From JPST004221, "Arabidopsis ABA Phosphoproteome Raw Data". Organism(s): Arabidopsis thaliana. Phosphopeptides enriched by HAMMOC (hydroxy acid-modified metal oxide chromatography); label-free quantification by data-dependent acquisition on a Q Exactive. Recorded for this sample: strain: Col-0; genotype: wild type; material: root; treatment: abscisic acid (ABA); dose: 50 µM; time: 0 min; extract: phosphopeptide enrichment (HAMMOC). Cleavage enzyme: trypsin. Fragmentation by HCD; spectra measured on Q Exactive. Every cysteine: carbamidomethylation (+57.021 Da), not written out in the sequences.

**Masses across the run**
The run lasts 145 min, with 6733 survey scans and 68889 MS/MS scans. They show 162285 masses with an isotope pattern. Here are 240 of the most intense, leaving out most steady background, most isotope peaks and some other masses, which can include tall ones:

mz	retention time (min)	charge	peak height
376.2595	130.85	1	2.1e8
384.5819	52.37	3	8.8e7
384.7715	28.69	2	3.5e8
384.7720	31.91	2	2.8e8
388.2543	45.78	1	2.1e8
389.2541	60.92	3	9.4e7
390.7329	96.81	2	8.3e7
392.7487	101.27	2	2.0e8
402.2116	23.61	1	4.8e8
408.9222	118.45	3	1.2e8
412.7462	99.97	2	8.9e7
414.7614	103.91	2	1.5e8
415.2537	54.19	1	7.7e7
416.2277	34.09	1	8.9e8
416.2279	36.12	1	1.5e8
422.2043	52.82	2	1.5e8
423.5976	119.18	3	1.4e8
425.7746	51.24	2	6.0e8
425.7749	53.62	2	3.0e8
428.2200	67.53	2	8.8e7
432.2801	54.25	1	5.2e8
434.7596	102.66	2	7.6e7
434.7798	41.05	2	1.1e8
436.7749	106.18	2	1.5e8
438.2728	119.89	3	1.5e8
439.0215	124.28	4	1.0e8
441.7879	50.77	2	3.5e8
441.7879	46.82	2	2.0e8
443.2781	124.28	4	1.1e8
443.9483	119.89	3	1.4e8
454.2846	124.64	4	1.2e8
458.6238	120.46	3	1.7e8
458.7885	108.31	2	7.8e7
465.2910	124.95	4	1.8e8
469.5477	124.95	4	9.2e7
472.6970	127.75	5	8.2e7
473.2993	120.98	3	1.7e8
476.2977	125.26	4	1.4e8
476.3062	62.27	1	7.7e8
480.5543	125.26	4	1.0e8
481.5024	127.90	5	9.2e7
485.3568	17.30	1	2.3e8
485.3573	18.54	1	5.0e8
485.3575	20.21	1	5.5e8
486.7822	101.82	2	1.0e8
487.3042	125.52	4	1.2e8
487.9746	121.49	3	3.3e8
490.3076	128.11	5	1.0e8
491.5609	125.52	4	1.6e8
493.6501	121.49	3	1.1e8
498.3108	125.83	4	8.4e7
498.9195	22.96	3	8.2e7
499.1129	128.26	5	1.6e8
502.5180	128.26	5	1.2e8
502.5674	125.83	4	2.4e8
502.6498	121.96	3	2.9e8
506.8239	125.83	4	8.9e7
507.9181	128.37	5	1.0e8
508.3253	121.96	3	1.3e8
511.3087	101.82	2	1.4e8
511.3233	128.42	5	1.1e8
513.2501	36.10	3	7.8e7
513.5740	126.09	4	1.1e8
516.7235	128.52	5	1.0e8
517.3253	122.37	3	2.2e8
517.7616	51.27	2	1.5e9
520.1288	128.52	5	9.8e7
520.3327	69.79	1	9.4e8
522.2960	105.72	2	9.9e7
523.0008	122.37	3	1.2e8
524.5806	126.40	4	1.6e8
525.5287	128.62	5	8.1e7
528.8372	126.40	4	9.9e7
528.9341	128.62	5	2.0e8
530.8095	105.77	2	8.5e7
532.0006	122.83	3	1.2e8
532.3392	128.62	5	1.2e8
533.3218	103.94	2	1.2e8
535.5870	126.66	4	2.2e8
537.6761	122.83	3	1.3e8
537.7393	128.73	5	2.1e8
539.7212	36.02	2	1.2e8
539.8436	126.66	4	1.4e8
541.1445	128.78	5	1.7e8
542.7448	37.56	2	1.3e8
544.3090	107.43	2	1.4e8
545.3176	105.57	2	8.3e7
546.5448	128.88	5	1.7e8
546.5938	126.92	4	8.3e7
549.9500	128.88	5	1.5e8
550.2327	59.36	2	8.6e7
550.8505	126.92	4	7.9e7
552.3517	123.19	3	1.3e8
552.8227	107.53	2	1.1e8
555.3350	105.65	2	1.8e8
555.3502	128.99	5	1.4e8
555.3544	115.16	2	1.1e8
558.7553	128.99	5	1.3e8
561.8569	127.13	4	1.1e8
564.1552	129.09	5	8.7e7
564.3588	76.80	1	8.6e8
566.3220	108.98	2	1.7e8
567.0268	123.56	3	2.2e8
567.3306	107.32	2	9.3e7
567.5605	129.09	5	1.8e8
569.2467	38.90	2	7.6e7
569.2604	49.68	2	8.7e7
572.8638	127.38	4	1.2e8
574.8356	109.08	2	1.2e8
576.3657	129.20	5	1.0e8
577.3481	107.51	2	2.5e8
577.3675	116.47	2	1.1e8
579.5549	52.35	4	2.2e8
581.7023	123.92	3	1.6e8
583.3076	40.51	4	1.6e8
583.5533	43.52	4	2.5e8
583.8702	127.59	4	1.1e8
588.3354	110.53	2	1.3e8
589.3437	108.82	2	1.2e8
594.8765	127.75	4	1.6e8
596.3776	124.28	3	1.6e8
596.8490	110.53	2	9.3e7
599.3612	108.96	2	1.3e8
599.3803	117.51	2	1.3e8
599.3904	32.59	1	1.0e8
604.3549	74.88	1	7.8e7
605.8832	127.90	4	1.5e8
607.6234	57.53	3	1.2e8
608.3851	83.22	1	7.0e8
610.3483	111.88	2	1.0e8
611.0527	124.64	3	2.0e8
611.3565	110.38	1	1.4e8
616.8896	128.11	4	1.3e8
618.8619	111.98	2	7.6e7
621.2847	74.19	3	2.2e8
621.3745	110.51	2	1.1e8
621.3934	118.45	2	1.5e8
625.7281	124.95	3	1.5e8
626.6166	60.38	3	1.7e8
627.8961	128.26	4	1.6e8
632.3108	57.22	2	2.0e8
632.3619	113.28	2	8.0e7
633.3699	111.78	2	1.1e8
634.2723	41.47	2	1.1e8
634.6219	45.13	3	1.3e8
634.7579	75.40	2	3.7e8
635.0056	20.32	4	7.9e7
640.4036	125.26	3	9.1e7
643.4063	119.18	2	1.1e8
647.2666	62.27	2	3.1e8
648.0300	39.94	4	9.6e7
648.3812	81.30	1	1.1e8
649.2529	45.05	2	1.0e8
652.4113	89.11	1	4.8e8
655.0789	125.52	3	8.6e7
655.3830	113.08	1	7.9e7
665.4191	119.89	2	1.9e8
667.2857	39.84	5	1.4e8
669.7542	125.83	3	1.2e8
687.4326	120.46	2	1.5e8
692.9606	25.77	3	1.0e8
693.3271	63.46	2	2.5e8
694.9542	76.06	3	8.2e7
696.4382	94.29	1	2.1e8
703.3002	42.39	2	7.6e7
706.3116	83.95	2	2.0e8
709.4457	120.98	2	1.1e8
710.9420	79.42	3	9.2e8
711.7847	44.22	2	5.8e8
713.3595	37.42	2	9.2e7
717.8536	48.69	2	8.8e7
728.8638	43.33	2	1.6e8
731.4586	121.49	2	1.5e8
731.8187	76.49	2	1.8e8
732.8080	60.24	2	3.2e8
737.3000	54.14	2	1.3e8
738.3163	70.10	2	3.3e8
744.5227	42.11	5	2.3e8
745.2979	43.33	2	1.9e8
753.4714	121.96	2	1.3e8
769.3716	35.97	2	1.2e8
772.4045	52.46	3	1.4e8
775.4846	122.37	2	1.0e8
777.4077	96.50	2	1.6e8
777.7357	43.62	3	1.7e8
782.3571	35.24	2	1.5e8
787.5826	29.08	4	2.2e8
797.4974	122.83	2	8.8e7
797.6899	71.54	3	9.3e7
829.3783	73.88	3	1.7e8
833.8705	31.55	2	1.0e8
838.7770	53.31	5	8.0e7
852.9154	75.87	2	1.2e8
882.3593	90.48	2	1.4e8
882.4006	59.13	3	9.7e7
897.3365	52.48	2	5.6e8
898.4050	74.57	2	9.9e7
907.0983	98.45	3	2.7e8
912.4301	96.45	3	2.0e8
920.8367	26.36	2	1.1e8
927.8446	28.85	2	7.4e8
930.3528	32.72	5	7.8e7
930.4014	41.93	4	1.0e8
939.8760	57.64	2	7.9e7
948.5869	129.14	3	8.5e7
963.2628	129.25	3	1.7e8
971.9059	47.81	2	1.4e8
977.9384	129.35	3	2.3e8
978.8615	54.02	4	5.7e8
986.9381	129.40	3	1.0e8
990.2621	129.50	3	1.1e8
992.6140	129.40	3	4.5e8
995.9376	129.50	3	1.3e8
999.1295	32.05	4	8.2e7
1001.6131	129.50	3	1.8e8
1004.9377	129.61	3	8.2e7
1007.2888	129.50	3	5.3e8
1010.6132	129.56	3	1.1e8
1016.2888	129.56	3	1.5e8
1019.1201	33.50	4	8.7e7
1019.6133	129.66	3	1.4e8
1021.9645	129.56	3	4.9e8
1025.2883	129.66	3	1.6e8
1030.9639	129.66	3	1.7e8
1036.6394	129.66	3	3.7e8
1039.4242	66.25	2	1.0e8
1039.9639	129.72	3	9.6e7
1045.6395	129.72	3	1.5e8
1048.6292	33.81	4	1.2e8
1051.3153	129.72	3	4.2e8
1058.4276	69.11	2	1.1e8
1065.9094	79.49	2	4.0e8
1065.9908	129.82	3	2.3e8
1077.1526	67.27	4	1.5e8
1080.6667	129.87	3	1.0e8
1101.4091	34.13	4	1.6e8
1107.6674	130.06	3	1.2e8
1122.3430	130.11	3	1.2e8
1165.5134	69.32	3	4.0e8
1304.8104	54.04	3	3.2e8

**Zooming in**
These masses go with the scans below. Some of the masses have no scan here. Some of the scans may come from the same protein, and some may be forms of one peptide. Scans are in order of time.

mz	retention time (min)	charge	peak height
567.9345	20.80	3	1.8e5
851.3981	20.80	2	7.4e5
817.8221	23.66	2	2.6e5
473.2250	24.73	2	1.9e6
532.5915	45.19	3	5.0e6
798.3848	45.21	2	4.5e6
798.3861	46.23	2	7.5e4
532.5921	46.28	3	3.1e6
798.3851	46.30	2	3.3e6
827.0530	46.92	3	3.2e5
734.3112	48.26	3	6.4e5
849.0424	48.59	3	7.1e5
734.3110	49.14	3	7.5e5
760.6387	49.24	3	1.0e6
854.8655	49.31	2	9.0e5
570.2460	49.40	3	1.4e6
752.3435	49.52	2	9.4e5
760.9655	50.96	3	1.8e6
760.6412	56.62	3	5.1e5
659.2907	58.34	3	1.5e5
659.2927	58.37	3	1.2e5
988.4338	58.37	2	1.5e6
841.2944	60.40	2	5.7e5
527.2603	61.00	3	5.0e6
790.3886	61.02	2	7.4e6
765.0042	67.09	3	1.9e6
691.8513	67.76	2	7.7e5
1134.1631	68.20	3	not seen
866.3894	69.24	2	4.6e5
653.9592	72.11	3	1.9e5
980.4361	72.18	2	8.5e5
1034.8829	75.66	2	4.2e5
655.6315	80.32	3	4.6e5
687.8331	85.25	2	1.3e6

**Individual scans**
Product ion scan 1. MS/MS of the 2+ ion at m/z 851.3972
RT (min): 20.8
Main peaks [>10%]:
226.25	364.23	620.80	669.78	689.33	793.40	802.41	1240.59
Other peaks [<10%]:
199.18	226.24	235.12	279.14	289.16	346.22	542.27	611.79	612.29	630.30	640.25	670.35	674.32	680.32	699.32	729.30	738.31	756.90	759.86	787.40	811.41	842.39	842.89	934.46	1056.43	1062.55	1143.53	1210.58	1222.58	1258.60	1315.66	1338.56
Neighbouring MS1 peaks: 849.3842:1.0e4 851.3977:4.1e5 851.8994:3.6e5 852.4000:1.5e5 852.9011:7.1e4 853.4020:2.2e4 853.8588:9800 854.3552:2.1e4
Marked peaks:
- parent-H3PO4++, 802.41
- b3+, 364.23
- y12-H3PO4+, 1240.59
- y13-H3PO4++, 689.33
- y12-H3PO4++, 620.80
- y12++, 669.78
- y12+, 1338.56
- y13++, 738.31
- parent-NH3++, 842.89
- b9+, 1062.55
- y6-H3PO4+, 542.27
- y6+, 640.25
- y3+, 289.16
- parent-H2O++, 842.39
- internal HP, 235.12
- b3-H2O+, 346.22
- y13-H2O++, 729.30
- y11-H3PO4+, 1143.53
- internal PGQCQK, 699.32
- a2+, 199.18
- b12-H3PO4+, 1315.66
- y9+, 1056.43
- b8+, 934.46
Shortlist:
1. IIHPGQCQKPSS[+79.9663]GGR - low
2. IIHPGQCQKPS[+79.9663]SGGR - low
The fragments leave the site open.
From: Protein kinase superfamily protein (AN1_LOCUS10583, A0A654F213)

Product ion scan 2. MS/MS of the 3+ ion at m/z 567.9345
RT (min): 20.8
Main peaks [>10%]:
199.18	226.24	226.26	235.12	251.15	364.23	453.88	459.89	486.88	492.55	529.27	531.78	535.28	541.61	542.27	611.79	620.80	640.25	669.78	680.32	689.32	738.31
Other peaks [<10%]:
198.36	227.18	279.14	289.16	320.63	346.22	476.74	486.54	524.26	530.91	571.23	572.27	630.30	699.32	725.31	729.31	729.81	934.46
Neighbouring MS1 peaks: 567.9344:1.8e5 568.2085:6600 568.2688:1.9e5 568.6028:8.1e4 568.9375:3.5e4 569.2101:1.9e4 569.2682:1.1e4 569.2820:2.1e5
Marked peaks:
- y12-H3PO4++, 620.80
- parent-H3PO4+++, 535.28
- y12++, 669.78
- b3+, 364.23
- y13+++, 492.55
- y6-H3PO4+, 542.27
- a2+, 199.18
- y13-H3PO4++, 689.32
- y13++, 738.31
- y6+, 640.25
- internal HP, 235.12
- b9++, 531.78
- internal IH, 251.15
- b2+, 227.18
- y6++, 320.63
- b3-H2O+, 346.22
- b8+, 934.46
- internal PGQCQK, 699.32
- y13-H2O++ M+1, 729.81
- y11-H3PO4++, 572.27
- y13-H2O++, 729.31
- internal PGQCQ, 571.23
- y3+, 289.16
Shortlist:
1. IIHPGQCQKPSS[+79.9663]GGR - moderate
2. IIHPGQCQKPS[+79.9663]SGGR - very low
The fragments leave the site open.
From: Protein kinase superfamily protein (AN1_LOCUS10583, A0A654F213)

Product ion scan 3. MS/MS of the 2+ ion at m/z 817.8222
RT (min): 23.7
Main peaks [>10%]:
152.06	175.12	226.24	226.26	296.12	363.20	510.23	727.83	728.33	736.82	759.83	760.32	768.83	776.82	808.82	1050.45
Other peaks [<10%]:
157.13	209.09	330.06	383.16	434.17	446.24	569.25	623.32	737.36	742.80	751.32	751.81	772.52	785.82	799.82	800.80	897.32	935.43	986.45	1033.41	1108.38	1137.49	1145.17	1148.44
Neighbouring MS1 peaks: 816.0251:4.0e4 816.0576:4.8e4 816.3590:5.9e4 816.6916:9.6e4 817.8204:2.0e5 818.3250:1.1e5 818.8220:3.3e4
Marked peaks:
- parent-H2O++, 808.82
- y4+, 510.23
- parent-H3PO4++, 768.83
- y3+, 363.20
- y9-H3PO4+, 1050.45
- y1+, 175.12
- b3-NH3+, 296.12
- y6+, 737.36
- b10-NH3+, 1108.38
- y8-H3PO4+, 935.43
- y10-H3PO4+, 1137.49
- y4-CH4SO+, 446.24
- y10-H3PO4++, 569.25
- b4-NH3+, 383.16
- y5+, 623.32
- b2-NH3+, 209.09
Shortlist:
1. QPSSSDS[+79.9663]ENIM[+15.9949]STR - very high
From: Putative extensin (At2g46630, Q9ZNU3)

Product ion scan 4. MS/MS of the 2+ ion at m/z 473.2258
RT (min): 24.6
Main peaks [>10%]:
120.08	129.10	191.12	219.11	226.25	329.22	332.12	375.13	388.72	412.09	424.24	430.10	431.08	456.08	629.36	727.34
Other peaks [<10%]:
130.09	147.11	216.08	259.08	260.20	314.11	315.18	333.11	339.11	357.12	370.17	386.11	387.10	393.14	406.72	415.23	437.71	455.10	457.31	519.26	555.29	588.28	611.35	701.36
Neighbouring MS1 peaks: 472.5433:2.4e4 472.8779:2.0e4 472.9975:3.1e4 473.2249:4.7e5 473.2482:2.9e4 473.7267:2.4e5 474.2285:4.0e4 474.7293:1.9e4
Marked peaks:
- parent-H3PO4++, 424.24
- a2+, 191.12
- y6-H3PO4+, 629.36
- imm F, 120.08
- y7-H3PO4++, 388.72
- y6+, 727.34
- b2+, 219.11
- y1-H2O+, 129.10
- y3-H3PO4+, 329.22
- y1+, 147.11
- y7++, 437.71
- y6-H3PO4++, 315.18
- b7-H3PO4+, 701.36
- y2+, 260.20
- b5+, 519.26
- y4-H3PO4+, 457.31
- y1-NH3+, 130.09
- b6-H3PO4+, 588.28
- y4+, 555.29
Shortlist:
1. AFGDKS[+79.9663]LK - very high
From: Probable protein phosphatase 2C 58 (At4g28400, Q93YW5) (or a close relative)

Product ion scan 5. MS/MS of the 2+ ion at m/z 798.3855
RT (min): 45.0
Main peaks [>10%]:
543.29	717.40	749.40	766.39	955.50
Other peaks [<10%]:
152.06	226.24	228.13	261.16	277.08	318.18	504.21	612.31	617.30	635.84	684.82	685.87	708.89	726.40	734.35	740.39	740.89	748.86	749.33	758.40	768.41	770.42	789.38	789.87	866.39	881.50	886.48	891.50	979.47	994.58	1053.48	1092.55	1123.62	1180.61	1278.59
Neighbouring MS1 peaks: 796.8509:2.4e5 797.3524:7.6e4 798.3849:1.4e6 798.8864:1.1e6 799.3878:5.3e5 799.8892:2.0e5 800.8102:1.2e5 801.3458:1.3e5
Marked peaks:
- parent-H3PO4++, 749.40
- parent-CH4SO++, 766.39
- y5+, 543.29
- b9-H3PO4+, 955.50
- y3+, 318.18
- parent-NH3++, 789.87
- parent-H2O++, 789.38
- b3+, 228.13
- y8+, 979.47
- y2+, 261.16
- y8-H3PO4+, 881.50
- y7-H3PO4+, 768.41
- b8+, 886.48
- b5+, 504.21
- b11+, 1278.59
- y10-H3PO4+, 1123.62
- b9+, 1053.48
- y7+, 866.39
- y11-H3PO4++, 635.84
- b6+, 617.30
- y11++, 684.82
- y9+, 1092.55
- y12++, 734.35
- y9-H3PO4+, 994.58
- internal M[+15.9949]E, 277.08
- b11-H3PO4+, 1180.61
- y6-H3PO4+, 612.31
Shortlist:
1. GAVM[+15.9949]EILRS[+79.9663]PQGNK - very high
From: Putative extensin (At2g46630, Q9ZNU3)

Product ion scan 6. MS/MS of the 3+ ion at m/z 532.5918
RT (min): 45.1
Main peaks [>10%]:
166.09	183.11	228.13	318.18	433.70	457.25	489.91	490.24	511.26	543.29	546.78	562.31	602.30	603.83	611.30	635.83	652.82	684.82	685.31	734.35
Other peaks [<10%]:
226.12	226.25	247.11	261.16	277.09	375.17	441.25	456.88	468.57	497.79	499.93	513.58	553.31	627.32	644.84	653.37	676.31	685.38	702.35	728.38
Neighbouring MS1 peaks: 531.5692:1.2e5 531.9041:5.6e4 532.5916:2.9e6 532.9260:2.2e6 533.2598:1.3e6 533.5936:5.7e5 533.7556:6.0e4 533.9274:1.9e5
Same neutral mass as scan 5, at another charge and at about the same time. Recurring here: scan 5's b3+, y2+, y3+, y5+, y11++ and y12++.
Marked peaks:
- y11++, 684.82
- y8++, 490.24
- y12+++, 489.91
- y11-H3PO4++, 635.83
- y12++, 734.35
- y10++, 611.30
- y10-H3PO4++, 562.31
- b3+, 228.13
- y5+, 543.29
- y11-CH4SO++, 652.82
- y9++, 546.78
- parent-CH4SO+++, 511.26
- y10-H2O++, 602.30
- y3+, 318.18
- y7++, 433.70
- y11+++, 456.88
- y12-CH4SO++, 702.35
- parent-H3PO4+++, 499.93
- b4+, 375.17
- internal M[+15.9949]E, 277.09
- y9-H3PO4++, 497.79
- y8-H3PO4++, 441.25
- internal VM[+15.9949], 247.11
- y13+++, 513.58
- y11-NH3++, 676.31
- y2+, 261.16
- internal PQ, 226.12
Shortlist:
1. GAVM[+15.9949]EILRS[+79.9663]PQGNK - very high
From: Putative extensin (At2g46630, Q9ZNU3)

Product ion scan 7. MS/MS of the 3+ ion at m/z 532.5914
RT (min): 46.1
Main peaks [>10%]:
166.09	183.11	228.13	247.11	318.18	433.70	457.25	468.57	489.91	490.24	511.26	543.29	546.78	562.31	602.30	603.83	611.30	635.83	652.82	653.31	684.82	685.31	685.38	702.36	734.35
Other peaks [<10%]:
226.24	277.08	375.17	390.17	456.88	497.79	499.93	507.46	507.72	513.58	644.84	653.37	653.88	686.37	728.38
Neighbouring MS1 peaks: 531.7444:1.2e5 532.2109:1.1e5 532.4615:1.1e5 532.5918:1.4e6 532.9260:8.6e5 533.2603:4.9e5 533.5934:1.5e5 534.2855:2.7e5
Same precursor as scan 6. Recurring here: scan 6's y8++, y9++, y10++, y11++, y11+++, y12++, y12+++ and y13+++.
Marked peaks:
- y11++, 684.82
- y8++, 490.24
- y12+++, 489.91
- y11-H3PO4++, 635.83
- y12++, 734.35
- y10++, 611.30
- y10-H3PO4++, 562.31
- y5+, 543.29
- b3+, 228.13
- y11-CH4SO++, 652.82
- y9++, 546.78
- parent-CH4SO+++, 511.26
- y3+, 318.18
- y10-H2O++, 602.30
- y7++, 433.70
- y12-CH4SO++, 702.36
- internal VM[+15.9949], 247.11
- y13+++, 513.58
- parent-H3PO4+++, 499.93
- y9-H3PO4++, 497.79
- b4+, 375.17
- internal M[+15.9949]E, 277.08
- y11+++, 456.88
- internal M[+15.9949]EI, 390.17
Shortlist:
1. GAVM[+15.9949]EILRS[+79.9663]PQGNK - very high
From: Putative extensin (At2g46630, Q9ZNU3)

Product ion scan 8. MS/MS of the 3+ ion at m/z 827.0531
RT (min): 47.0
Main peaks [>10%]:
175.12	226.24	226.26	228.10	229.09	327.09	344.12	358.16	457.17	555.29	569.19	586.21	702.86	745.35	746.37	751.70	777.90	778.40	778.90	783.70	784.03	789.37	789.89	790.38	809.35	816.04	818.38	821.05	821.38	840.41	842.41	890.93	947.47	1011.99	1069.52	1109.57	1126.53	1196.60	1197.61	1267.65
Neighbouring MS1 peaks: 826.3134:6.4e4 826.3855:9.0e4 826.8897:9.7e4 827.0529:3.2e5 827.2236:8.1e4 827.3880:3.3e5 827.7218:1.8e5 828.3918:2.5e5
Marked peaks:
- y17++, 890.93
- parent-NH3+++, 821.38
- y18++, 947.47
- y10+, 1109.57
- y20++, 1069.52
- y16++, 840.41
- y15++ M+1, 790.38
- y19++, 1011.99
- b5+, 586.21
- y7+, 842.41
- b4+, 457.17
- y11+ M+1, 1197.61
- y15++, 789.89
- y10++, 555.29
- b2+, 228.10
- y11+, 1196.60
- y21++, 1126.53
- y14++, 746.37
- internal NN, 229.09
- y12+, 1267.65
- b5-NH3+, 569.19
- internal NND, 344.12
- parent-H2O+++, 821.05
- y1+, 175.12
- y13++, 702.86
- internal DEI, 358.16
Shortlist:
1. [+42.0106]-ANNDEITTSSHASPAVNHESISR - very high
From: PRA1 family protein F4 (PRA1F4, Q9LIC7)

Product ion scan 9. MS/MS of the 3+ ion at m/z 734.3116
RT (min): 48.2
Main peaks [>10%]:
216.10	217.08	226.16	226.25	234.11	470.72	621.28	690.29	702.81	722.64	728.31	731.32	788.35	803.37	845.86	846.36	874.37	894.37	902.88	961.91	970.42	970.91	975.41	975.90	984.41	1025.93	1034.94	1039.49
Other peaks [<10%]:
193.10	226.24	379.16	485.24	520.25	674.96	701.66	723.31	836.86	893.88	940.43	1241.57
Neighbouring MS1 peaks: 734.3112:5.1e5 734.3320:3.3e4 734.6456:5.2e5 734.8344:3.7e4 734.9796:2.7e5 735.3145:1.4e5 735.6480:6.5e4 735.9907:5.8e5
Marked peaks:
- y2+, 234.11
- b18++, 902.88
- b19++, 984.41
- parent-H2O+++, 728.31
- b15++, 788.35
- b20++, 1034.94
- b20-H2O++, 1025.93
- b17++, 874.37
- b18-NH3++, 894.37
- b12++, 621.28
- y2-NH3+, 217.08
- b19-NH3++, 975.90
- b16++ M+1, 846.36
- b9++, 470.72
- b14++, 731.32
- b16++, 845.86
- b2+, 226.16
- b10+, 1039.49
- b13++, 702.81
- y2-H2O+, 216.10
- b8+, 803.37
- b19-H2O++, 975.41
- b10++, 520.25
- b9+, 940.43
- b18-H2O++, 893.88
- b12+, 1241.57
- y3-H2O+, 379.16
- b16-H2O++, 836.86
- b5+, 485.24
Shortlist:
1. KPGSDNGFHVSDYGNN[+0.9840]GGYTN - high
From: Putative extensin (At2g46630, Q9ZNU3)

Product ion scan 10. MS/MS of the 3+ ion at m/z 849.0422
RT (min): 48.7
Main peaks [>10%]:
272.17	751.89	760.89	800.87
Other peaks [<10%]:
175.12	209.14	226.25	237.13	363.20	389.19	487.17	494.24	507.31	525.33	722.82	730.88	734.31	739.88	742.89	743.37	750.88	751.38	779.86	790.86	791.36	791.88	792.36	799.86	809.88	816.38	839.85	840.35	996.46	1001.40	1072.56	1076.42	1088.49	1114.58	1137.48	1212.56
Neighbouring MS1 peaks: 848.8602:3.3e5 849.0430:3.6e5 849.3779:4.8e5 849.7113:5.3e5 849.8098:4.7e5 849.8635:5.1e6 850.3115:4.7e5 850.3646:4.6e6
Marked peaks:
- y2+, 272.17
- b21++, 1137.48
- y1+, 175.12
- b21-H3PO4++, 1088.49
- parent-H3PO4+++, 816.38
- b2+, 237.13
- a2+, 209.14
Shortlist:
1. HVAQSETVGEGS[+79.9663]QEGFQHVADPR - very low
2. HVAQS[+79.9663]ETVGEGSQEGFQHVADPR - very low
3. HVAQSET[+79.9663]VGEGSQEGFQHVADPR - very low
The fragments leave the site open.
From: Protein FAR1-RELATED SEQUENCE 4 (FRS4, Q6NQJ7), if the peptide is right

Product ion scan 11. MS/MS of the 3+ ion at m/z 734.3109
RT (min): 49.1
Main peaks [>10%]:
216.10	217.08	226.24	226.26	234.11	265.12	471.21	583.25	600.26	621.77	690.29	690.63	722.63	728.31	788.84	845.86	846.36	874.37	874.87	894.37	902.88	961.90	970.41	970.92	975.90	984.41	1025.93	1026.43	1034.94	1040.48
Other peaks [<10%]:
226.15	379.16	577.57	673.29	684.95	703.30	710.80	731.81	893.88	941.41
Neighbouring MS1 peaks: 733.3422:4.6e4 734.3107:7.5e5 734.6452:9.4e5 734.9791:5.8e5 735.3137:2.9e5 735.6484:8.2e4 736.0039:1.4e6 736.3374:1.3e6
The same precursor as scan 9. A modification may sit on another residue here, which would move the fragments between the two sites. Recurring here: that scan's b2+, b16++, b17++, b18++, b19++, b20++ and y2+.
Marked peaks:
- y2+, 234.11
- b18++, 902.88
- b19++, 984.41
- b18-NH3++, 894.37
- parent-H2O+++, 728.31
- y2-NH3+, 217.08
- b20++, 1034.94
- b19-NH3++, 975.90
- b16++ M+1, 846.36
- b17++ M+1, 874.87
- b12++, 621.77
- b16++, 845.86
- b20-NH3++, 1026.43
- b9++, 471.21
- y13-H2O++, 690.29
- b15++, 788.84
- b17++, 874.37
- b10+, 1040.48
- b6+, 600.26
- internal YT, 265.12
- b20-H2O++, 1025.93
- y2-H2O+, 216.10
- b14++, 731.81
- b2+, 226.15
- b9+, 941.41
- y3-H2O+, 379.16
- b13++, 703.30
- b18-H2O++, 893.88
Shortlist:
1. KPGSDN[+0.9840]GFHVSDYGNNGGYTN - high
From: Putative extensin (At2g46630, Q9ZNU3)

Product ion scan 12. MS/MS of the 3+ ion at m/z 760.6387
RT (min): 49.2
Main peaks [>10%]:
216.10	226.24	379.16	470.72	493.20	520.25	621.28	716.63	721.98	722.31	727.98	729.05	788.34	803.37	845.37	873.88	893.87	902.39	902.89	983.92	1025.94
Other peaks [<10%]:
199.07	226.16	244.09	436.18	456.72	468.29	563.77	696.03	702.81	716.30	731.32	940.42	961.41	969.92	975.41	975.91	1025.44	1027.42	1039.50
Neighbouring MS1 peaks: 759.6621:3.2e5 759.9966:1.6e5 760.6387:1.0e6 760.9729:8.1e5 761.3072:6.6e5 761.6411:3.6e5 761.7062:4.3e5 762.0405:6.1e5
Against scan 9, the neutral mass is about 78.98 Da heavier. The peaks in common include that scan's b9+, b9++, b10+, b10++, b12++, b13++, b14++ and b15++.
Marked peaks:
- parent-H3PO4+++, 727.98
- y2-H3PO4+, 216.10
- b18++ M+1, 902.89
- b18++, 902.39
- b9++, 470.72
- b19++, 983.92
- y3-H3PO4+, 379.16
- b12++, 621.28
- b18-NH3++, 893.87
- b15++, 788.34
- b17++, 873.88
- b10++, 520.25
- b16++, 845.37
- b8+, 803.37
- b20-H3PO4++ M+1, 1025.94
- y5-H3PO4+, 493.20
- b19-NH3++ M+1, 975.91
- b13++, 702.81
- b20-H3PO4++, 1025.44
- b14++, 731.32
- y4-H3PO4+, 436.18
- b19-NH3++, 975.41
- b11++, 563.77
- b10+, 1039.50
- y20-H3PO4++, 1027.42
- b2+, 226.16
- b9+, 940.42
Shortlist:
1. KPGSDNGFHVSDYGNNGGYT[+79.9663]N - very high
From: Putative extensin (At2g46630, Q9ZNU3)

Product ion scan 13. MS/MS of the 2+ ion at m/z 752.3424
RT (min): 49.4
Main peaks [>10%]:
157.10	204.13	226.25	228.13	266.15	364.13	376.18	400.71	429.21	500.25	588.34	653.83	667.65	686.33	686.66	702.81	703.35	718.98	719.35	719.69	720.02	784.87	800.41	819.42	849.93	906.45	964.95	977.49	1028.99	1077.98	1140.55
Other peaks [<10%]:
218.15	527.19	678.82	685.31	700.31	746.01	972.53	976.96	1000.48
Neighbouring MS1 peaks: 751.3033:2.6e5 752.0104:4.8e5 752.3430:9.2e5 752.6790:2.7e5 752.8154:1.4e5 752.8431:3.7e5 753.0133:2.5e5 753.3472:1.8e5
Marked peaks:
- parent-H3PO4++, 703.35
- y11+, 1140.55
- b3-H3PO4+, 266.15
- y10+, 977.49
- b3+, 364.13
- y9+, 906.45
- b4-H3PO4+, 429.21
- y8+, 819.42
- b5-H3PO4+, 500.25
- b4+, 527.19
- y2+, 218.15
Shortlist:
1. S[+79.9663]PVYASSSNALEAK - high
From: Protein kinase superfamily protein (AN1_LOCUS10583, A0A654F213)

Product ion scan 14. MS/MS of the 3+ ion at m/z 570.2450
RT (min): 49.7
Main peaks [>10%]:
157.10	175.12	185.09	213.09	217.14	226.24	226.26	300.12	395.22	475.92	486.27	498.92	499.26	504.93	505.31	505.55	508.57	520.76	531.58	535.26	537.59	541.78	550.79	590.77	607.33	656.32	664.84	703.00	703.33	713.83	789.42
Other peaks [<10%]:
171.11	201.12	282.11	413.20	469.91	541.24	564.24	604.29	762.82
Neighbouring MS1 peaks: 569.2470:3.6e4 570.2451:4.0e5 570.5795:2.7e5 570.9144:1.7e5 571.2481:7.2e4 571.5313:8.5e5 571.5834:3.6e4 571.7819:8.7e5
Marked peaks:
- parent-H3PO4+++, 537.59
- a2+, 157.10
- b3+, 300.12
- y13-H3PO4++, 713.83
- y8-H3PO4+, 789.42
- b2+, 185.09
- y12-H3PO4++, 656.32
- y8-H3PO4++, 395.22
- y4+, 505.31
- y1+, 175.12
- y10-H3PO4++, 535.26
- y14+++, 541.24
- b4+, 413.20
- b3-H2O+, 282.11
- y13++, 762.82
- parent-H2O+++, 564.24
Shortlist:
1. SPDLES[+79.9663]IGS[+79.9663]GTTTKR - moderate
2. SPDLES[+79.9663]IGSGT[+79.9663]TTKR - very low
The fragments leave the site open.
From: Protein kinase superfamily protein (AN1_LOCUS10583, A0A654F213)

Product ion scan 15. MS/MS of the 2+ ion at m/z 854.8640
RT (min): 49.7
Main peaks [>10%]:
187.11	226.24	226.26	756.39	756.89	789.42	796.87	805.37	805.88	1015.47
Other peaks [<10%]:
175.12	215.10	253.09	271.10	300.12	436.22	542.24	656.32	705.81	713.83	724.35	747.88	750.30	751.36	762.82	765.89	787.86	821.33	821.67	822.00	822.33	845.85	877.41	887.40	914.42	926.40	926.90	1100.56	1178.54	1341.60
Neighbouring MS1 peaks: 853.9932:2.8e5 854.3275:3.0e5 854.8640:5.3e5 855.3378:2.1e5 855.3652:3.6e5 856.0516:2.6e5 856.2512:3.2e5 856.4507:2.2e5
Marked peaks:
- parent-H3PO4++, 805.88
- y8-H3PO4+, 789.42
- b3+, 300.12
- b7+, 822.33
- parent-H2O++, 845.85
- y1+, 175.12
- y13++, 762.82
- y12-H3PO4++, 656.32
- y13-H3PO4++, 713.83
- y8+, 887.40
- b5+, 542.24
- b7-H3PO4+, 724.35
Shortlist:
1. SPDLES[+79.9663]IGS[+79.9663]GTTTKR - very low
2. SPDLES[+79.9663]IGSGTTT[+79.9663]KR - very low
3. SPDLES[+79.9663]IGSGTT[+79.9663]TKR - very low
4. SPDLES[+79.9663]IGSGT[+79.9663]TTKR - very low
The fragments leave the site open.
From: Protein kinase superfamily protein (AN1_LOCUS10583, A0A654F213)

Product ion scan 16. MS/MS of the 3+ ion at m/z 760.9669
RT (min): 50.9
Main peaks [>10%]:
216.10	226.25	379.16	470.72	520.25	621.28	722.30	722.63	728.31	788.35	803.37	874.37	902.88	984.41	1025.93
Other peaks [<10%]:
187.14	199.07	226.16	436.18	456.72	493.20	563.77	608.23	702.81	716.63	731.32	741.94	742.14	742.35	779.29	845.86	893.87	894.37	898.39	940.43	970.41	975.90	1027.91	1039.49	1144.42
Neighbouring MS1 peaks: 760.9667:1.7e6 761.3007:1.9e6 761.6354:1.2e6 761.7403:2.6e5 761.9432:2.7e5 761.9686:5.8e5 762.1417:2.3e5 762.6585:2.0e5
Against scan 12, the neutral mass is about 0.98 Da heavier. Recurring here: scan 12's b9++, b10+, b10++, b11++, b12++, b13++, b14++ and b15++. Shifted by that mass, divided by the ion's charge: that scan's b16++ to 845.86, b17++ to 874.37, b18++ to 902.88, b19++ to 984.41.
Marked peaks:
- parent-H3PO4+++, 728.31
- y2-H3PO4+, 216.10
- b19++, 984.41
- b9++, 470.72
- b18++, 902.88
- b15++, 788.35
- b12++, 621.28
- y3-H3PO4+, 379.16
- b20-H3PO4++, 1025.93
- b10++, 520.25
- b17++, 874.37
- b8+, 803.37
- b14++, 731.32
- b13++, 702.81
- b18-NH3++, 894.37
- b16++, 845.86
- y5-H3PO4+, 493.20
- y4-H3PO4+, 436.18
- y6-H3PO4+, 608.23
- b2+, 226.16
- b19-NH3++, 975.90
- b10+, 1039.49
- b11++, 563.77
- y11-H3PO4+, 1144.42
- b9+, 940.43
- y20-H3PO4++, 1027.91
- b18-H2O++, 893.87
- y8-H3PO4+, 779.29
Shortlist:
1. KPGSDNGFHVSDYGNN[+0.9840]GGYT[+79.9663]N - high
From: Putative extensin (At2g46630, Q9ZNU3)

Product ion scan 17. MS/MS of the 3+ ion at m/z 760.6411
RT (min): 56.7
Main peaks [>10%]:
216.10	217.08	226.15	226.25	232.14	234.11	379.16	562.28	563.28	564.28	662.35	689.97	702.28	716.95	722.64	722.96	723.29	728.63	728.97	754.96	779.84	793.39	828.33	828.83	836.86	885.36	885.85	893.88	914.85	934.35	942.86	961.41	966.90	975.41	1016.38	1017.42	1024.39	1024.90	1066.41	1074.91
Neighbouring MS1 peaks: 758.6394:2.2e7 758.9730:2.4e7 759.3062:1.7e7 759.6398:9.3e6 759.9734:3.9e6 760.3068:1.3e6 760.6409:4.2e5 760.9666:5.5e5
Marked peaks:
- y2+, 234.11
- parent-NH3+++, 754.96
- b2+, 226.15
- b15++ M+1, 828.83
- y2-NH3+, 217.08
- b15++, 828.33
- b16++, 885.36
- y2-H2O+, 216.10
- y3-H2O+, 379.16
Shortlist:
1. KPGSDNGFHVS[+79.9663]DYGNNGGYTN - very low
2. KPGS[+79.9663]DNGFHVSDYGNNGGYTN - very low
3. KPGSDNGFHVSDY[+79.9663]GNNGGYTN - very low
The fragments leave the site open.
From: Putative extensin (At2g46630, Q9ZNU3), if the peptide is right

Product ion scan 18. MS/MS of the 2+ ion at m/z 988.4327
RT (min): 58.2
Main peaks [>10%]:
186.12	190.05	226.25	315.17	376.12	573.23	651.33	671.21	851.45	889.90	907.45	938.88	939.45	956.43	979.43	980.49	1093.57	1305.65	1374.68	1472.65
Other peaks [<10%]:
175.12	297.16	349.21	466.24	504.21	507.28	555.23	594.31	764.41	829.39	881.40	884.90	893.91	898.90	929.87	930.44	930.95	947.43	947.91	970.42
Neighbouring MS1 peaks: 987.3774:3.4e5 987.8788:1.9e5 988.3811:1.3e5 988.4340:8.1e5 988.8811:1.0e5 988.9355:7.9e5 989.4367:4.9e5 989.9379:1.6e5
Marked peaks:
- parent-H3PO4++, 939.45
- parent-CH4SO++, 956.43
- y13+, 1305.65
- y14-H3PO4+, 1374.68
- y7+, 651.33
- parent-H2O++, 979.43
- y9+, 851.45
- y11+, 1093.57
- b1+, 190.05
- internal EGK, 315.17
- y10+, 980.49
- b5-H3PO4+, 573.23
- internal GK, 186.12
- b5+, 671.21
- b3+, 376.12
- y14+, 1472.65
- internal EGK-H2O, 297.16
- y16++, 829.39
- y8+, 764.41
- y17-H2O++, 884.90
- y3+, 349.21
- y17++, 893.91
- b4+, 504.21
- y6+, 594.31
- y5+, 507.28
Shortlist:
1. [+42.0106]-M[+15.9949]EGKS[+79.9663]PDLESIGSGTTTK - very high
From: Protein kinase superfamily protein (AN1_LOCUS10583, A0A654F213)

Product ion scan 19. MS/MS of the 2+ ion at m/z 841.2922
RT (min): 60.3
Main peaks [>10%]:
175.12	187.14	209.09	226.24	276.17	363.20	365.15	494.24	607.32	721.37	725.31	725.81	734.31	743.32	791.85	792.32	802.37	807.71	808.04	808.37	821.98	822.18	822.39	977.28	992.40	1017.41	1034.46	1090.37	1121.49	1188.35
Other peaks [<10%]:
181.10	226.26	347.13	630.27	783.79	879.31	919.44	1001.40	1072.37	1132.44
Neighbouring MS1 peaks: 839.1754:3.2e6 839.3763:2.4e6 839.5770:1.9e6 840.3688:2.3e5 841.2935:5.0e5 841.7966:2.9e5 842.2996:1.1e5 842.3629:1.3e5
Marked peaks:
- y4+, 494.24
- y3+, 363.20
- b10-H3PO4+, 1090.37
- y9-H3PO4+, 1034.46
- y6+, 721.37
- y2+, 276.17
- y5+, 607.32
- y1+, 175.12
- b10+, 1188.35
- y10-H3PO4+, 1121.49
- y8+, 1017.41
- b4-H3PO4+, 365.15
- b2+, 209.09
- b9-H3PO4+, 977.28
- y8-H3PO4+, 919.44
- a2+, 181.10
- y9+, 1132.44
Shortlist:
1. [-17.0265]-QPS[+79.9663]SSDS[+79.9663]ENIMSTR - low
2. [-17.0265]-QPSS[+79.9663]SDS[+79.9663]ENIMSTR - low
The fragments leave the site open.
From: Putative extensin (At2g46630, Q9ZNU3)

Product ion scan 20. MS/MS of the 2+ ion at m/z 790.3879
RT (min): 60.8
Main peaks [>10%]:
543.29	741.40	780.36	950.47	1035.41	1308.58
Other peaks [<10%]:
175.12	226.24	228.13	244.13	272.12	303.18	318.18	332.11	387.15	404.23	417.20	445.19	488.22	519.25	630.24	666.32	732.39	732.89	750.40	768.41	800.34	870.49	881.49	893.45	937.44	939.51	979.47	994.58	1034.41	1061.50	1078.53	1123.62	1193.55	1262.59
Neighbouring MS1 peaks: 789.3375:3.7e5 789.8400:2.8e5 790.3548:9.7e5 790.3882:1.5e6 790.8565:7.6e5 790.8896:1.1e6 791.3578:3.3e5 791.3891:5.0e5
Against scan 7, this peptide measures about 15.99 Da lighter. The peaks in common include scan 7's b3+, y3+ and y5+.
Marked peaks:
- parent-H3PO4++, 741.40
- y5+, 543.29
- b9-H3PO4+, 939.51
- b3+, 228.13
- y3+, 318.18
- b8+, 870.49
- b5+, 488.22
- y10-H3PO4+, 1123.62
- y8-H3PO4+, 881.49
- y2-NH3+, 244.13
- b11+, 1262.59
- y9-H3PO4+, 994.58
- y7-H3PO4+, 768.41
- y8+, 979.47
Shortlist:
1. GAVMEILRS[+79.9663]PQGNK - very high
From: Putative extensin (At2g46630, Q9ZNU3)

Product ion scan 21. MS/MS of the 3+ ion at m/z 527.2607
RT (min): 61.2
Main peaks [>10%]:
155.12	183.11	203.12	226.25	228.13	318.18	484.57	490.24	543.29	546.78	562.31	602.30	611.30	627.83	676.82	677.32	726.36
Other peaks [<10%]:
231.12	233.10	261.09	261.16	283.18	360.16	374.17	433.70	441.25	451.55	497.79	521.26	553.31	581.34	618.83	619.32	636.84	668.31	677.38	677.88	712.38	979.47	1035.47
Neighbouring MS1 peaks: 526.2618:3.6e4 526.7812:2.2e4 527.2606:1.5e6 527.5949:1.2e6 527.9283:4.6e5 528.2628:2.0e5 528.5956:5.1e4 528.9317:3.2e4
Same neutral mass as scan 20, in a different charge state and at about the same time. The peaks in common include scan 20's b3+, y3+, y5+ and y8+.
Marked peaks:
- y11++, 676.82
- y11-H3PO4++, 627.83
- y10++, 611.30
- y12++, 726.36
- b3+, 228.13
- y10-H3PO4++, 562.31
- y10-H2O++, 602.30
- internal VM-CO, 203.12
- y9++, 546.78
- y5+, 543.29
- y8++, 490.24
- y12+++, 484.57
- y3+, 318.18
- internal VM, 231.12
- internal ME, 261.09
- y9-H3PO4++, 497.79
- y7++, 433.70
- internal MEI, 374.17
- y11-NH3++, 668.31
- internal VME, 360.16
- internal ME-CO, 233.10
- y8-H3PO4++, 441.25
- y11+++, 451.55
- y2+, 261.16
- y8+, 979.47
- parent-H2O+++, 521.26
Shortlist:
1. GAVMEILRS[+79.9663]PQGNK - very high
From: Putative extensin (At2g46630, Q9ZNU3)

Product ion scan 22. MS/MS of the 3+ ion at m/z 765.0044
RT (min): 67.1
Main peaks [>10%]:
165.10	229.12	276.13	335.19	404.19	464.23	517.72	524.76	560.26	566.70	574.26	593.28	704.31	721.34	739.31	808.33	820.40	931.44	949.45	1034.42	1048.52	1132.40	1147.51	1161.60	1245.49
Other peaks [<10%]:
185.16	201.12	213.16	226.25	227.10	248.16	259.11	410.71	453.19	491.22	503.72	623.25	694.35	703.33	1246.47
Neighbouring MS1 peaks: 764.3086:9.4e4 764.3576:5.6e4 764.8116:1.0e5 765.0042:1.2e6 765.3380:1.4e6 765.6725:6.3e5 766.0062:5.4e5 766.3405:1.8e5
Marked peaks:
- y9+, 1048.52
- y8+, 949.45
- y7+, 820.40
- y6+, 721.34
- b9+, 1132.40
- b2+, 276.13
- y5+, 593.28
- y10+, 1161.60
- b9-H3PO4+, 1034.42
- internal VE, 229.12
- y3+, 335.19
- b5-H2O+, 574.26
- b10-H3PO4+, 1147.51
- b7-H3PO4+, 808.33
- b3+, 404.19
- y9++, 524.76
- y4+, 464.23
- b10+, 1245.49
- y6-NH3+, 704.31
- y8-H2O+, 931.44
- b6+, 739.31
- internal VE-CO, 201.12
- internal PE, 227.10
- y7++, 410.71
- internal IV-CO, 185.16
- y12++, 694.35
- y6-H2O+, 703.33
- internal IV, 213.16
- y2+, 248.16
- b4+, 491.22
- b2-NH3+, 259.11
Shortlist:
1. FQQSTM[+15.9949]S[+79.9663]PEIVEVQEESTK - high
From: Protein kinase superfamily protein (AN1_LOCUS10583, A0A654F213)

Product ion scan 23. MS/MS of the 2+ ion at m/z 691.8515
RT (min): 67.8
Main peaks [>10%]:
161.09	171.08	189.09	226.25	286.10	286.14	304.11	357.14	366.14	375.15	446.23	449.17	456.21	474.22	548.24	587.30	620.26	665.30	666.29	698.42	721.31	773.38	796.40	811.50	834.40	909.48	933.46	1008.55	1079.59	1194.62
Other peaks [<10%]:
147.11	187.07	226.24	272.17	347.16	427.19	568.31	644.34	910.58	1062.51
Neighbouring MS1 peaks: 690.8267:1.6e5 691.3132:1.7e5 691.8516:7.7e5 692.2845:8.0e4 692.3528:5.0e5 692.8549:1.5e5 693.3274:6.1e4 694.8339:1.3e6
Marked peaks:
- y7+, 909.48
- y6+, 796.40
- b4+, 375.15
- b5+, 474.22
- y7-H3PO4+, 811.50
- b3+, 304.11
- y8+, 1008.55
- y6-H3PO4+, 698.42
- y5-NH3+, 666.29
- b5-H2O+, 456.21
- b2+, 189.09
- b6+, 587.30
- b3-H2O+, 286.10
- internal DAV, 286.14
- a2+, 161.09
- y10+, 1194.62
- y9+, 1079.59
- a5+, 446.23
- b2-H2O+, 171.08
- b4-H2O+, 357.14
- y5-H2O+, 665.30
- y8-H3PO4+, 910.58
- y1+, 147.11
- a4+, 347.16
- internal DA, 187.07
- y3+, 427.19
Shortlist:
1. STDAVILQQS[+79.9663]LK - very high
From: Probable protein phosphatase 2C 58 (At4g28400, Q93YW5)

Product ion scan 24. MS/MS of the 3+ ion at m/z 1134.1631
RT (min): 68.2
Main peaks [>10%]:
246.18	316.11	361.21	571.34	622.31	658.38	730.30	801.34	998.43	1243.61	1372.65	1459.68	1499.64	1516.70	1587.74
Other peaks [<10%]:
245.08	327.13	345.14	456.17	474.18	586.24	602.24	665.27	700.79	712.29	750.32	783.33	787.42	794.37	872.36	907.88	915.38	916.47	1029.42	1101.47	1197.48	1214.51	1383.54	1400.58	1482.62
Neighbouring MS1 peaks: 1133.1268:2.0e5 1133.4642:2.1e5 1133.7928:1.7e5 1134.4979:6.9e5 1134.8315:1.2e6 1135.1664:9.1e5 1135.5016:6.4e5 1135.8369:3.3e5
Marked peaks: nothing assigned
Shortlist: unassigned

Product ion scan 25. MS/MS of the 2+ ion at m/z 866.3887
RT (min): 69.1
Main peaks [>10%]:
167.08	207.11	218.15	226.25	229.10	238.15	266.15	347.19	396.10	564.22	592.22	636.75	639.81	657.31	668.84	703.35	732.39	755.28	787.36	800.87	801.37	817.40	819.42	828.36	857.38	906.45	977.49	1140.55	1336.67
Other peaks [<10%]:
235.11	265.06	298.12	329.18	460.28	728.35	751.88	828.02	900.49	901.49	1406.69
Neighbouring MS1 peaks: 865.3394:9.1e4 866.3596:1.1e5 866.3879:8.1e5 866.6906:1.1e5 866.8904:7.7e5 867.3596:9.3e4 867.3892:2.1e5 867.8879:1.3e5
Against scan 13, this peptide measures about 228.09 Da heavier. Recurring here: scan 13's y2+, y8+, y9+, y10+ and y11+. Shifted by that mass: that scan's b3+ to 592.22 (b5+ here), b4+ to 755.28 (b6+ here).
Marked peaks:
- y14-H3PO4++, 703.35
- y11+, 1140.55
- y10+, 977.49
- parent-H3PO4++, 817.40
- y9+, 906.45
- y13+, 1336.67
- b3+, 396.10
- y2+, 218.15
- y15++ M+1, 801.37
- b5+, 592.22
- y15++, 800.87
- b2+, 229.10
- a5+, 564.22
- b6-H3PO4+, 657.31
- y8+, 819.42
- y3+, 347.19
- internal YA-CO, 207.11
- y13++, 668.84
- parent-H2O++, 857.38
- b6+, 755.28
- y7+, 732.39
- b7-H3PO4+, 728.35
- b3-H3PO4+, 298.12
- y4+, 460.28
- y3-H2O+, 329.18
- internal PS[+79.9663], 265.06
- y15-H3PO4++, 751.88
- internal YA, 235.11
Shortlist:
1. MPS[+79.9663]PVYASSSNALEAK - very high
From: Protein kinase superfamily protein (AN1_LOCUS10583, A0A654F213)

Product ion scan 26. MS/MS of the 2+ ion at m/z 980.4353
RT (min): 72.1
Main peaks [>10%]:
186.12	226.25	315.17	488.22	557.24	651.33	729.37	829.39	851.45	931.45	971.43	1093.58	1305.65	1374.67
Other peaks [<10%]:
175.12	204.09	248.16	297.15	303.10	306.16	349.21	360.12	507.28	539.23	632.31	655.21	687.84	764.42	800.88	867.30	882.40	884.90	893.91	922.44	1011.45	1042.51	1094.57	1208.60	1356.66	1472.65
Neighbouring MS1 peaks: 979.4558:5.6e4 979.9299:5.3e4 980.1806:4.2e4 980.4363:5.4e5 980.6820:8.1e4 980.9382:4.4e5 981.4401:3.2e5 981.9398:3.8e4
Relative to scan 18, this peptide measures about 15.99 Da lighter. Recurring here: that scan's y5+, y7+, y8+, y9+, y13+, y14+, y16++ and y17++. Moved by the same mass: scan 18's b3+ to 360.12, b4+ to 488.22, b5+ to 655.21.
Marked peaks:
- parent-H3PO4++, 931.45
- y13+, 1305.65
- y14-H3PO4+, 1374.67
- parent-H2O++, 971.43
- y7+, 651.33
- internal GK, 186.12
- y9+, 851.45
- internal EGK, 315.17
- b5-H3PO4+, 557.24
- y16++, 829.39
- b4+, 488.22
- b7+, 867.30
- y14-H3PO4++, 687.84
- y5+, 507.28
- y14+, 1472.65
- b5+, 655.21
- b9-H3PO4+, 1011.45
- internal EGK-H2O, 297.15
- y2+, 248.16
- b3+, 360.12
- b2+, 303.10
- y15++, 800.88
- y8+, 764.42
- b8-H3PO4+, 882.40
- y17-H2O++, 884.90
- y17++, 893.91
- y12+, 1208.60
- y3+, 349.21
Shortlist:
1. [+42.0106]-MEGKS[+79.9663]PDLESIGSGTTTK - very high
From: Protein kinase superfamily protein (AN1_LOCUS10583, A0A654F213)

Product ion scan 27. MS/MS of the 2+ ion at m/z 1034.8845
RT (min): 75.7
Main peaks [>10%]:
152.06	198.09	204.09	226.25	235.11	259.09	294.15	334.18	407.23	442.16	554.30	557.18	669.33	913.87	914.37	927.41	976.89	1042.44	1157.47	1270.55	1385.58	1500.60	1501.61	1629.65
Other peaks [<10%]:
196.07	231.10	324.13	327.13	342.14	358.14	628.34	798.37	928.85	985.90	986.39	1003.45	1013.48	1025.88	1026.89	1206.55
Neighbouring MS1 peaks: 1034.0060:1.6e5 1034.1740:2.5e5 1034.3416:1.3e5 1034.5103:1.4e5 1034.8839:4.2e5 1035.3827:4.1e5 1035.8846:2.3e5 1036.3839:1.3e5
Marked peaks:
- y9+, 1157.47
- y2+, 294.15
- y15-H3PO4++ M+1, 914.37
- y15-H3PO4++, 913.87
- y12+ M+1, 1501.61
- y12+, 1500.60
- y8+, 1042.44
- y4+, 554.30
- y10+, 1270.55
- y5+, 669.33
- y3+, 407.23
- y11+, 1385.58
- y7+, 927.41
- internal EE, 259.09
- y13+, 1629.65
- y6+, 798.37
- parent-H3PO4++, 985.90
- b4-H3PO4+, 342.14
- parent-H2O++, 1025.88
- y10-CH4SO+, 1206.55
- internal EE-CO, 231.10
Shortlist:
1. GSS[+79.9663]QEDDLDDEEDFIM[+15.9949]K - moderate
2. GS[+79.9663]SQEDDLDDEEDFIM[+15.9949]K - very low
The fragments leave the site open.
From: Transcription factor BIM1 (BIM1, Q9LEZ3)

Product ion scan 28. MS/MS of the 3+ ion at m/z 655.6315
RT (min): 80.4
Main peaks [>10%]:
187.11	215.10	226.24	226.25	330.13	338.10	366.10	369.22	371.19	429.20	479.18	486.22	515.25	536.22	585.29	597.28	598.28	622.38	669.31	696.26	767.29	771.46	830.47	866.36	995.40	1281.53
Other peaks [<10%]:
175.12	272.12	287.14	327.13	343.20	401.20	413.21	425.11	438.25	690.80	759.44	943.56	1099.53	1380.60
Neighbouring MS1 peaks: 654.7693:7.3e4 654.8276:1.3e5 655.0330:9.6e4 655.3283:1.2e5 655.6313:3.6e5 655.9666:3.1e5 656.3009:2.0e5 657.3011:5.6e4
Marked peaks:
- a2+, 187.11
- y6+, 767.29
- b3+, 330.13
- y3+, 369.22
- b2+, 215.10
- b6+, 585.29
- y5+, 696.26
- y6-H3PO4+, 669.31
- y7+, 866.36
- y5-H3PO4+, 598.28
- y11+, 1281.53
- y4+, 536.22
- b4+, 429.20
- b5+, 486.22
- y8+, 995.40
- internal VDVG, 371.19
- a4+, 401.20
- b11+, 1099.53
- y4-H3PO4+, 438.25
- y1+, 175.12
- internal DVG, 272.12
- y12++, 690.80
- y12+, 1380.60
- internal GVVS, 343.20
- internal SAQ, 287.14
Shortlist:
1. DVDVGVVSAQEVACS[+79.9663]PPR - very high
From: Serine/threonine-protein kinase Nek7 (NEK7, Q9LHI7)

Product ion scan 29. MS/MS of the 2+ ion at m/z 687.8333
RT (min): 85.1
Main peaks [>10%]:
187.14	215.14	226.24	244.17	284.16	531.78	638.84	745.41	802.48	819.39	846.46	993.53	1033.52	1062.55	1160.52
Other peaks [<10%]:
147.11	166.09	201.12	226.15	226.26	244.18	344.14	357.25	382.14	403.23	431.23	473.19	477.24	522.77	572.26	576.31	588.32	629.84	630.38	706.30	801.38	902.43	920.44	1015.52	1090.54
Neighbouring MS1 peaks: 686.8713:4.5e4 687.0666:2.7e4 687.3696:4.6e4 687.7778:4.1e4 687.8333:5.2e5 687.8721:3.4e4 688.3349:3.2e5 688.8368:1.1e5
Marked peaks:
- y2+, 244.17
- a2+, 187.14
- parent-H3PO4++, 638.84
- y10-H3PO4++, 531.78
- y10+, 1160.52
- b2+, 215.14
- y8+, 846.46
- y10-H3PO4+, 1062.55
- b10-H3PO4+, 1033.52
- y7+, 745.41
- b3-H3PO4+, 284.16
- y9+, 993.53
- y11-H3PO4++, 588.32
- b4-H3PO4+, 431.23
- y2-H2O+, 226.15
- b9-H3PO4+, 920.44
- y3+, 357.25
- y1+, 147.11
- y6+, 630.38
- y10-NH3++, 572.26
- b3+, 382.14
Shortlist:
1. TLS[+79.9663]FTDTTAIPK - very high
From: hypothetical protein (AT9943_LOCUS17202, A0A7G2F3S3)

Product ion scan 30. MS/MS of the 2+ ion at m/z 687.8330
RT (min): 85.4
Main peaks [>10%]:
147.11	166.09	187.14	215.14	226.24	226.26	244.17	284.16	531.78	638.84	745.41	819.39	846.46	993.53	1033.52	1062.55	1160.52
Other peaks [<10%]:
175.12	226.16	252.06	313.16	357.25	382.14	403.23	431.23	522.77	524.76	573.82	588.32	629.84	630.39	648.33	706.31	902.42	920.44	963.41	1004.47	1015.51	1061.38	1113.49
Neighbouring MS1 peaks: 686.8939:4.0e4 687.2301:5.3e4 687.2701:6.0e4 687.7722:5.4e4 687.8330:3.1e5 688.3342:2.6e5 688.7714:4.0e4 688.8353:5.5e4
Same precursor as scan 29 and at about the same time. Shared peaks include scan 29's y1+, y2+, y3+, y6+, y7+, y8+, y9+ and y10+.
Marked peaks:
- y2+, 244.17
- a2+, 187.14
- parent-H3PO4++, 638.84
- y10-H3PO4++, 531.78
- y10+, 1160.52
- b2+, 215.14
- y8+, 846.46
- y10-H3PO4+, 1062.55
- y7+, 745.41
- b10-H3PO4+, 1033.52
- y9+, 993.53
- b3-H3PO4+, 284.16
- y1+, 147.11
- b4-H3PO4+, 431.23
- y11-H3PO4++, 588.32
- y2-H2O+, 226.16
- y6+, 630.39
- y3+, 357.25
- b9-H3PO4+, 920.44
- b10-H2O+, 1113.49
- b3+, 382.14
Shortlist:
1. TLS[+79.9663]FTDTTAIPK - very high
From: hypothetical protein (AT9943_LOCUS17202, A0A7G2F3S3)

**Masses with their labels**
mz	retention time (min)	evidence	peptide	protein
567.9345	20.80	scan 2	IIHPGQCQKPSS[+79.9663]GGR (site uncertain)	Protein kinase superfamily protein (A0A654F213)
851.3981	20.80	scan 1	IIHPGQCQKPSS[+79.9663]GGR (site uncertain)	Protein kinase superfamily protein (A0A654F213)
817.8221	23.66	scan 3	QPSSSDS[+79.9663]ENIM[+15.9949]STR	Putative extensin (Q9ZNU3)
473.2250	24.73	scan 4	AFGDKS[+79.9663]LK	At4g28400 (or a close relative)
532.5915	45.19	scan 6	GAVM[+15.9949]EILRS[+79.9663]PQGNK	Putative extensin (Q9ZNU3)
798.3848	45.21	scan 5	GAVM[+15.9949]EILRS[+79.9663]PQGNK	Putative extensin (Q9ZNU3)
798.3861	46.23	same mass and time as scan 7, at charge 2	GAVM[+15.9949]EILRS[+79.9663]PQGNK	Putative extensin (Q9ZNU3)
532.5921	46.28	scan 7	GAVM[+15.9949]EILRS[+79.9663]PQGNK	Putative extensin (Q9ZNU3)
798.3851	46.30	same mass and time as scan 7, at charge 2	GAVM[+15.9949]EILRS[+79.9663]PQGNK	Putative extensin (Q9ZNU3)
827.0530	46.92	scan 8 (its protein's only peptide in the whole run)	[+42.0106]-ANNDEITTSSHASPAVNHESISR	PRA1F4 (rests on one peptide)
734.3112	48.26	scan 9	KPGSDNGFHVSDYGNN[+0.9840]GGYTN	Putative extensin (Q9ZNU3)
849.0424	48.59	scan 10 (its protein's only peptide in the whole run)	HVAQSETVGEGS[+79.9663]QEGFQHVADPR (only a guess)	FRS4, if the peptide is right (rests on one peptide)
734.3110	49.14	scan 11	KPGSDN[+0.9840]GFHVSDYGNNGGYTN	Putative extensin (Q9ZNU3)
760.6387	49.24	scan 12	KPGSDNGFHVSDYGNNGGYT[+79.9663]N	Putative extensin (Q9ZNU3)
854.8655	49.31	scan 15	SPDLES[+79.9663]IGS[+79.9663]GTTTKR (site uncertain)	Protein kinase superfamily protein (A0A654F213)
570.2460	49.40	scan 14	SPDLES[+79.9663]IGS[+79.9663]GTTTKR (site uncertain)	Protein kinase superfamily protein (A0A654F213)
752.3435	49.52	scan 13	S[+79.9663]PVYASSSNALEAK	Protein kinase superfamily protein (A0A654F213)
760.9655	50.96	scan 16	KPGSDNGFHVSDYGNN[+0.9840]GGYT[+79.9663]N	Putative extensin (Q9ZNU3)
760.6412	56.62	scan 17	KPGSDNGFHVS[+79.9663]DYGNNGGYTN (only a guess)	Putative extensin (Q9ZNU3), if the peptide is right
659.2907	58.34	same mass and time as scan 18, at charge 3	[+42.0106]-M[+15.9949]EGKS[+79.9663]PDLESIGSGTTTK	Protein kinase superfamily protein (A0A654F213)
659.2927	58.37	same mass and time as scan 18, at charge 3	[+42.0106]-M[+15.9949]EGKS[+79.9663]PDLESIGSGTTTK	Protein kinase superfamily protein (A0A654F213)
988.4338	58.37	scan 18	[+42.0106]-M[+15.9949]EGKS[+79.9663]PDLESIGSGTTTK	Protein kinase superfamily protein (A0A654F213)
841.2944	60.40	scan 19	[-17.0265]-QPS[+79.9663]SSDS[+79.9663]ENIMSTR (site uncertain)	Putative extensin (Q9ZNU3)
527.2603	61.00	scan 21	GAVMEILRS[+79.9663]PQGNK	Putative extensin (Q9ZNU3)
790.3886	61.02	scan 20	GAVMEILRS[+79.9663]PQGNK	Putative extensin (Q9ZNU3)
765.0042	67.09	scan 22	FQQSTM[+15.9949]S[+79.9663]PEIVEVQEESTK	Protein kinase superfamily protein (A0A654F213)
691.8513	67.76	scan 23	STDAVILQQS[+79.9663]LK	At4g28400
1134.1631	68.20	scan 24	not assigned	-
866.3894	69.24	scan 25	MPS[+79.9663]PVYASSSNALEAK	Protein kinase superfamily protein (A0A654F213)
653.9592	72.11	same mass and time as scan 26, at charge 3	[+42.0106]-MEGKS[+79.9663]PDLESIGSGTTTK	Protein kinase superfamily protein (A0A654F213)
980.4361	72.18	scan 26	[+42.0106]-MEGKS[+79.9663]PDLESIGSGTTTK	Protein kinase superfamily protein (A0A654F213)
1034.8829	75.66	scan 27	GSS[+79.9663]QEDDLDDEEDFIM[+15.9949]K (site uncertain)	BIM1
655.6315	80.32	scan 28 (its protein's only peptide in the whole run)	DVDVGVVSAQEVACS[+79.9663]PPR	NEK7 (rests on one peptide)
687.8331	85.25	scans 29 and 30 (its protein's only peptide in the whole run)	TLS[+79.9663]FTDTTAIPK	hypothetical protein (A0A7G2F3S3) (rests on one peptide)

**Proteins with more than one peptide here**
- Scans 1, 2, 13, 14, 15, 18, 22, 25 and 26: 6 peptides of Protein kinase superfamily protein (AN1_LOCUS10583, A0A654F213). These scans cover residues 1-19, 93-108, 358-376 and 481-495 of its 698 residues.
- Scans 3, 5, 6, 7, 9, 11, 12, 16, 19, 20 and 21: 3 peptides of Putative extensin (At2g46630, Q9ZNU3). These scans cover residues 250-263, 273-286 and 374-394 of its 394 residues. Scan 17 may belong here too.
- Scans 4 and 23: 2 peptides of Probable protein phosphatase 2C 58 (At4g28400, Q93YW5). These scans cover residues 111-122 and 201-208 of its 283 residues. 1 of the peptides could also come from a close relative.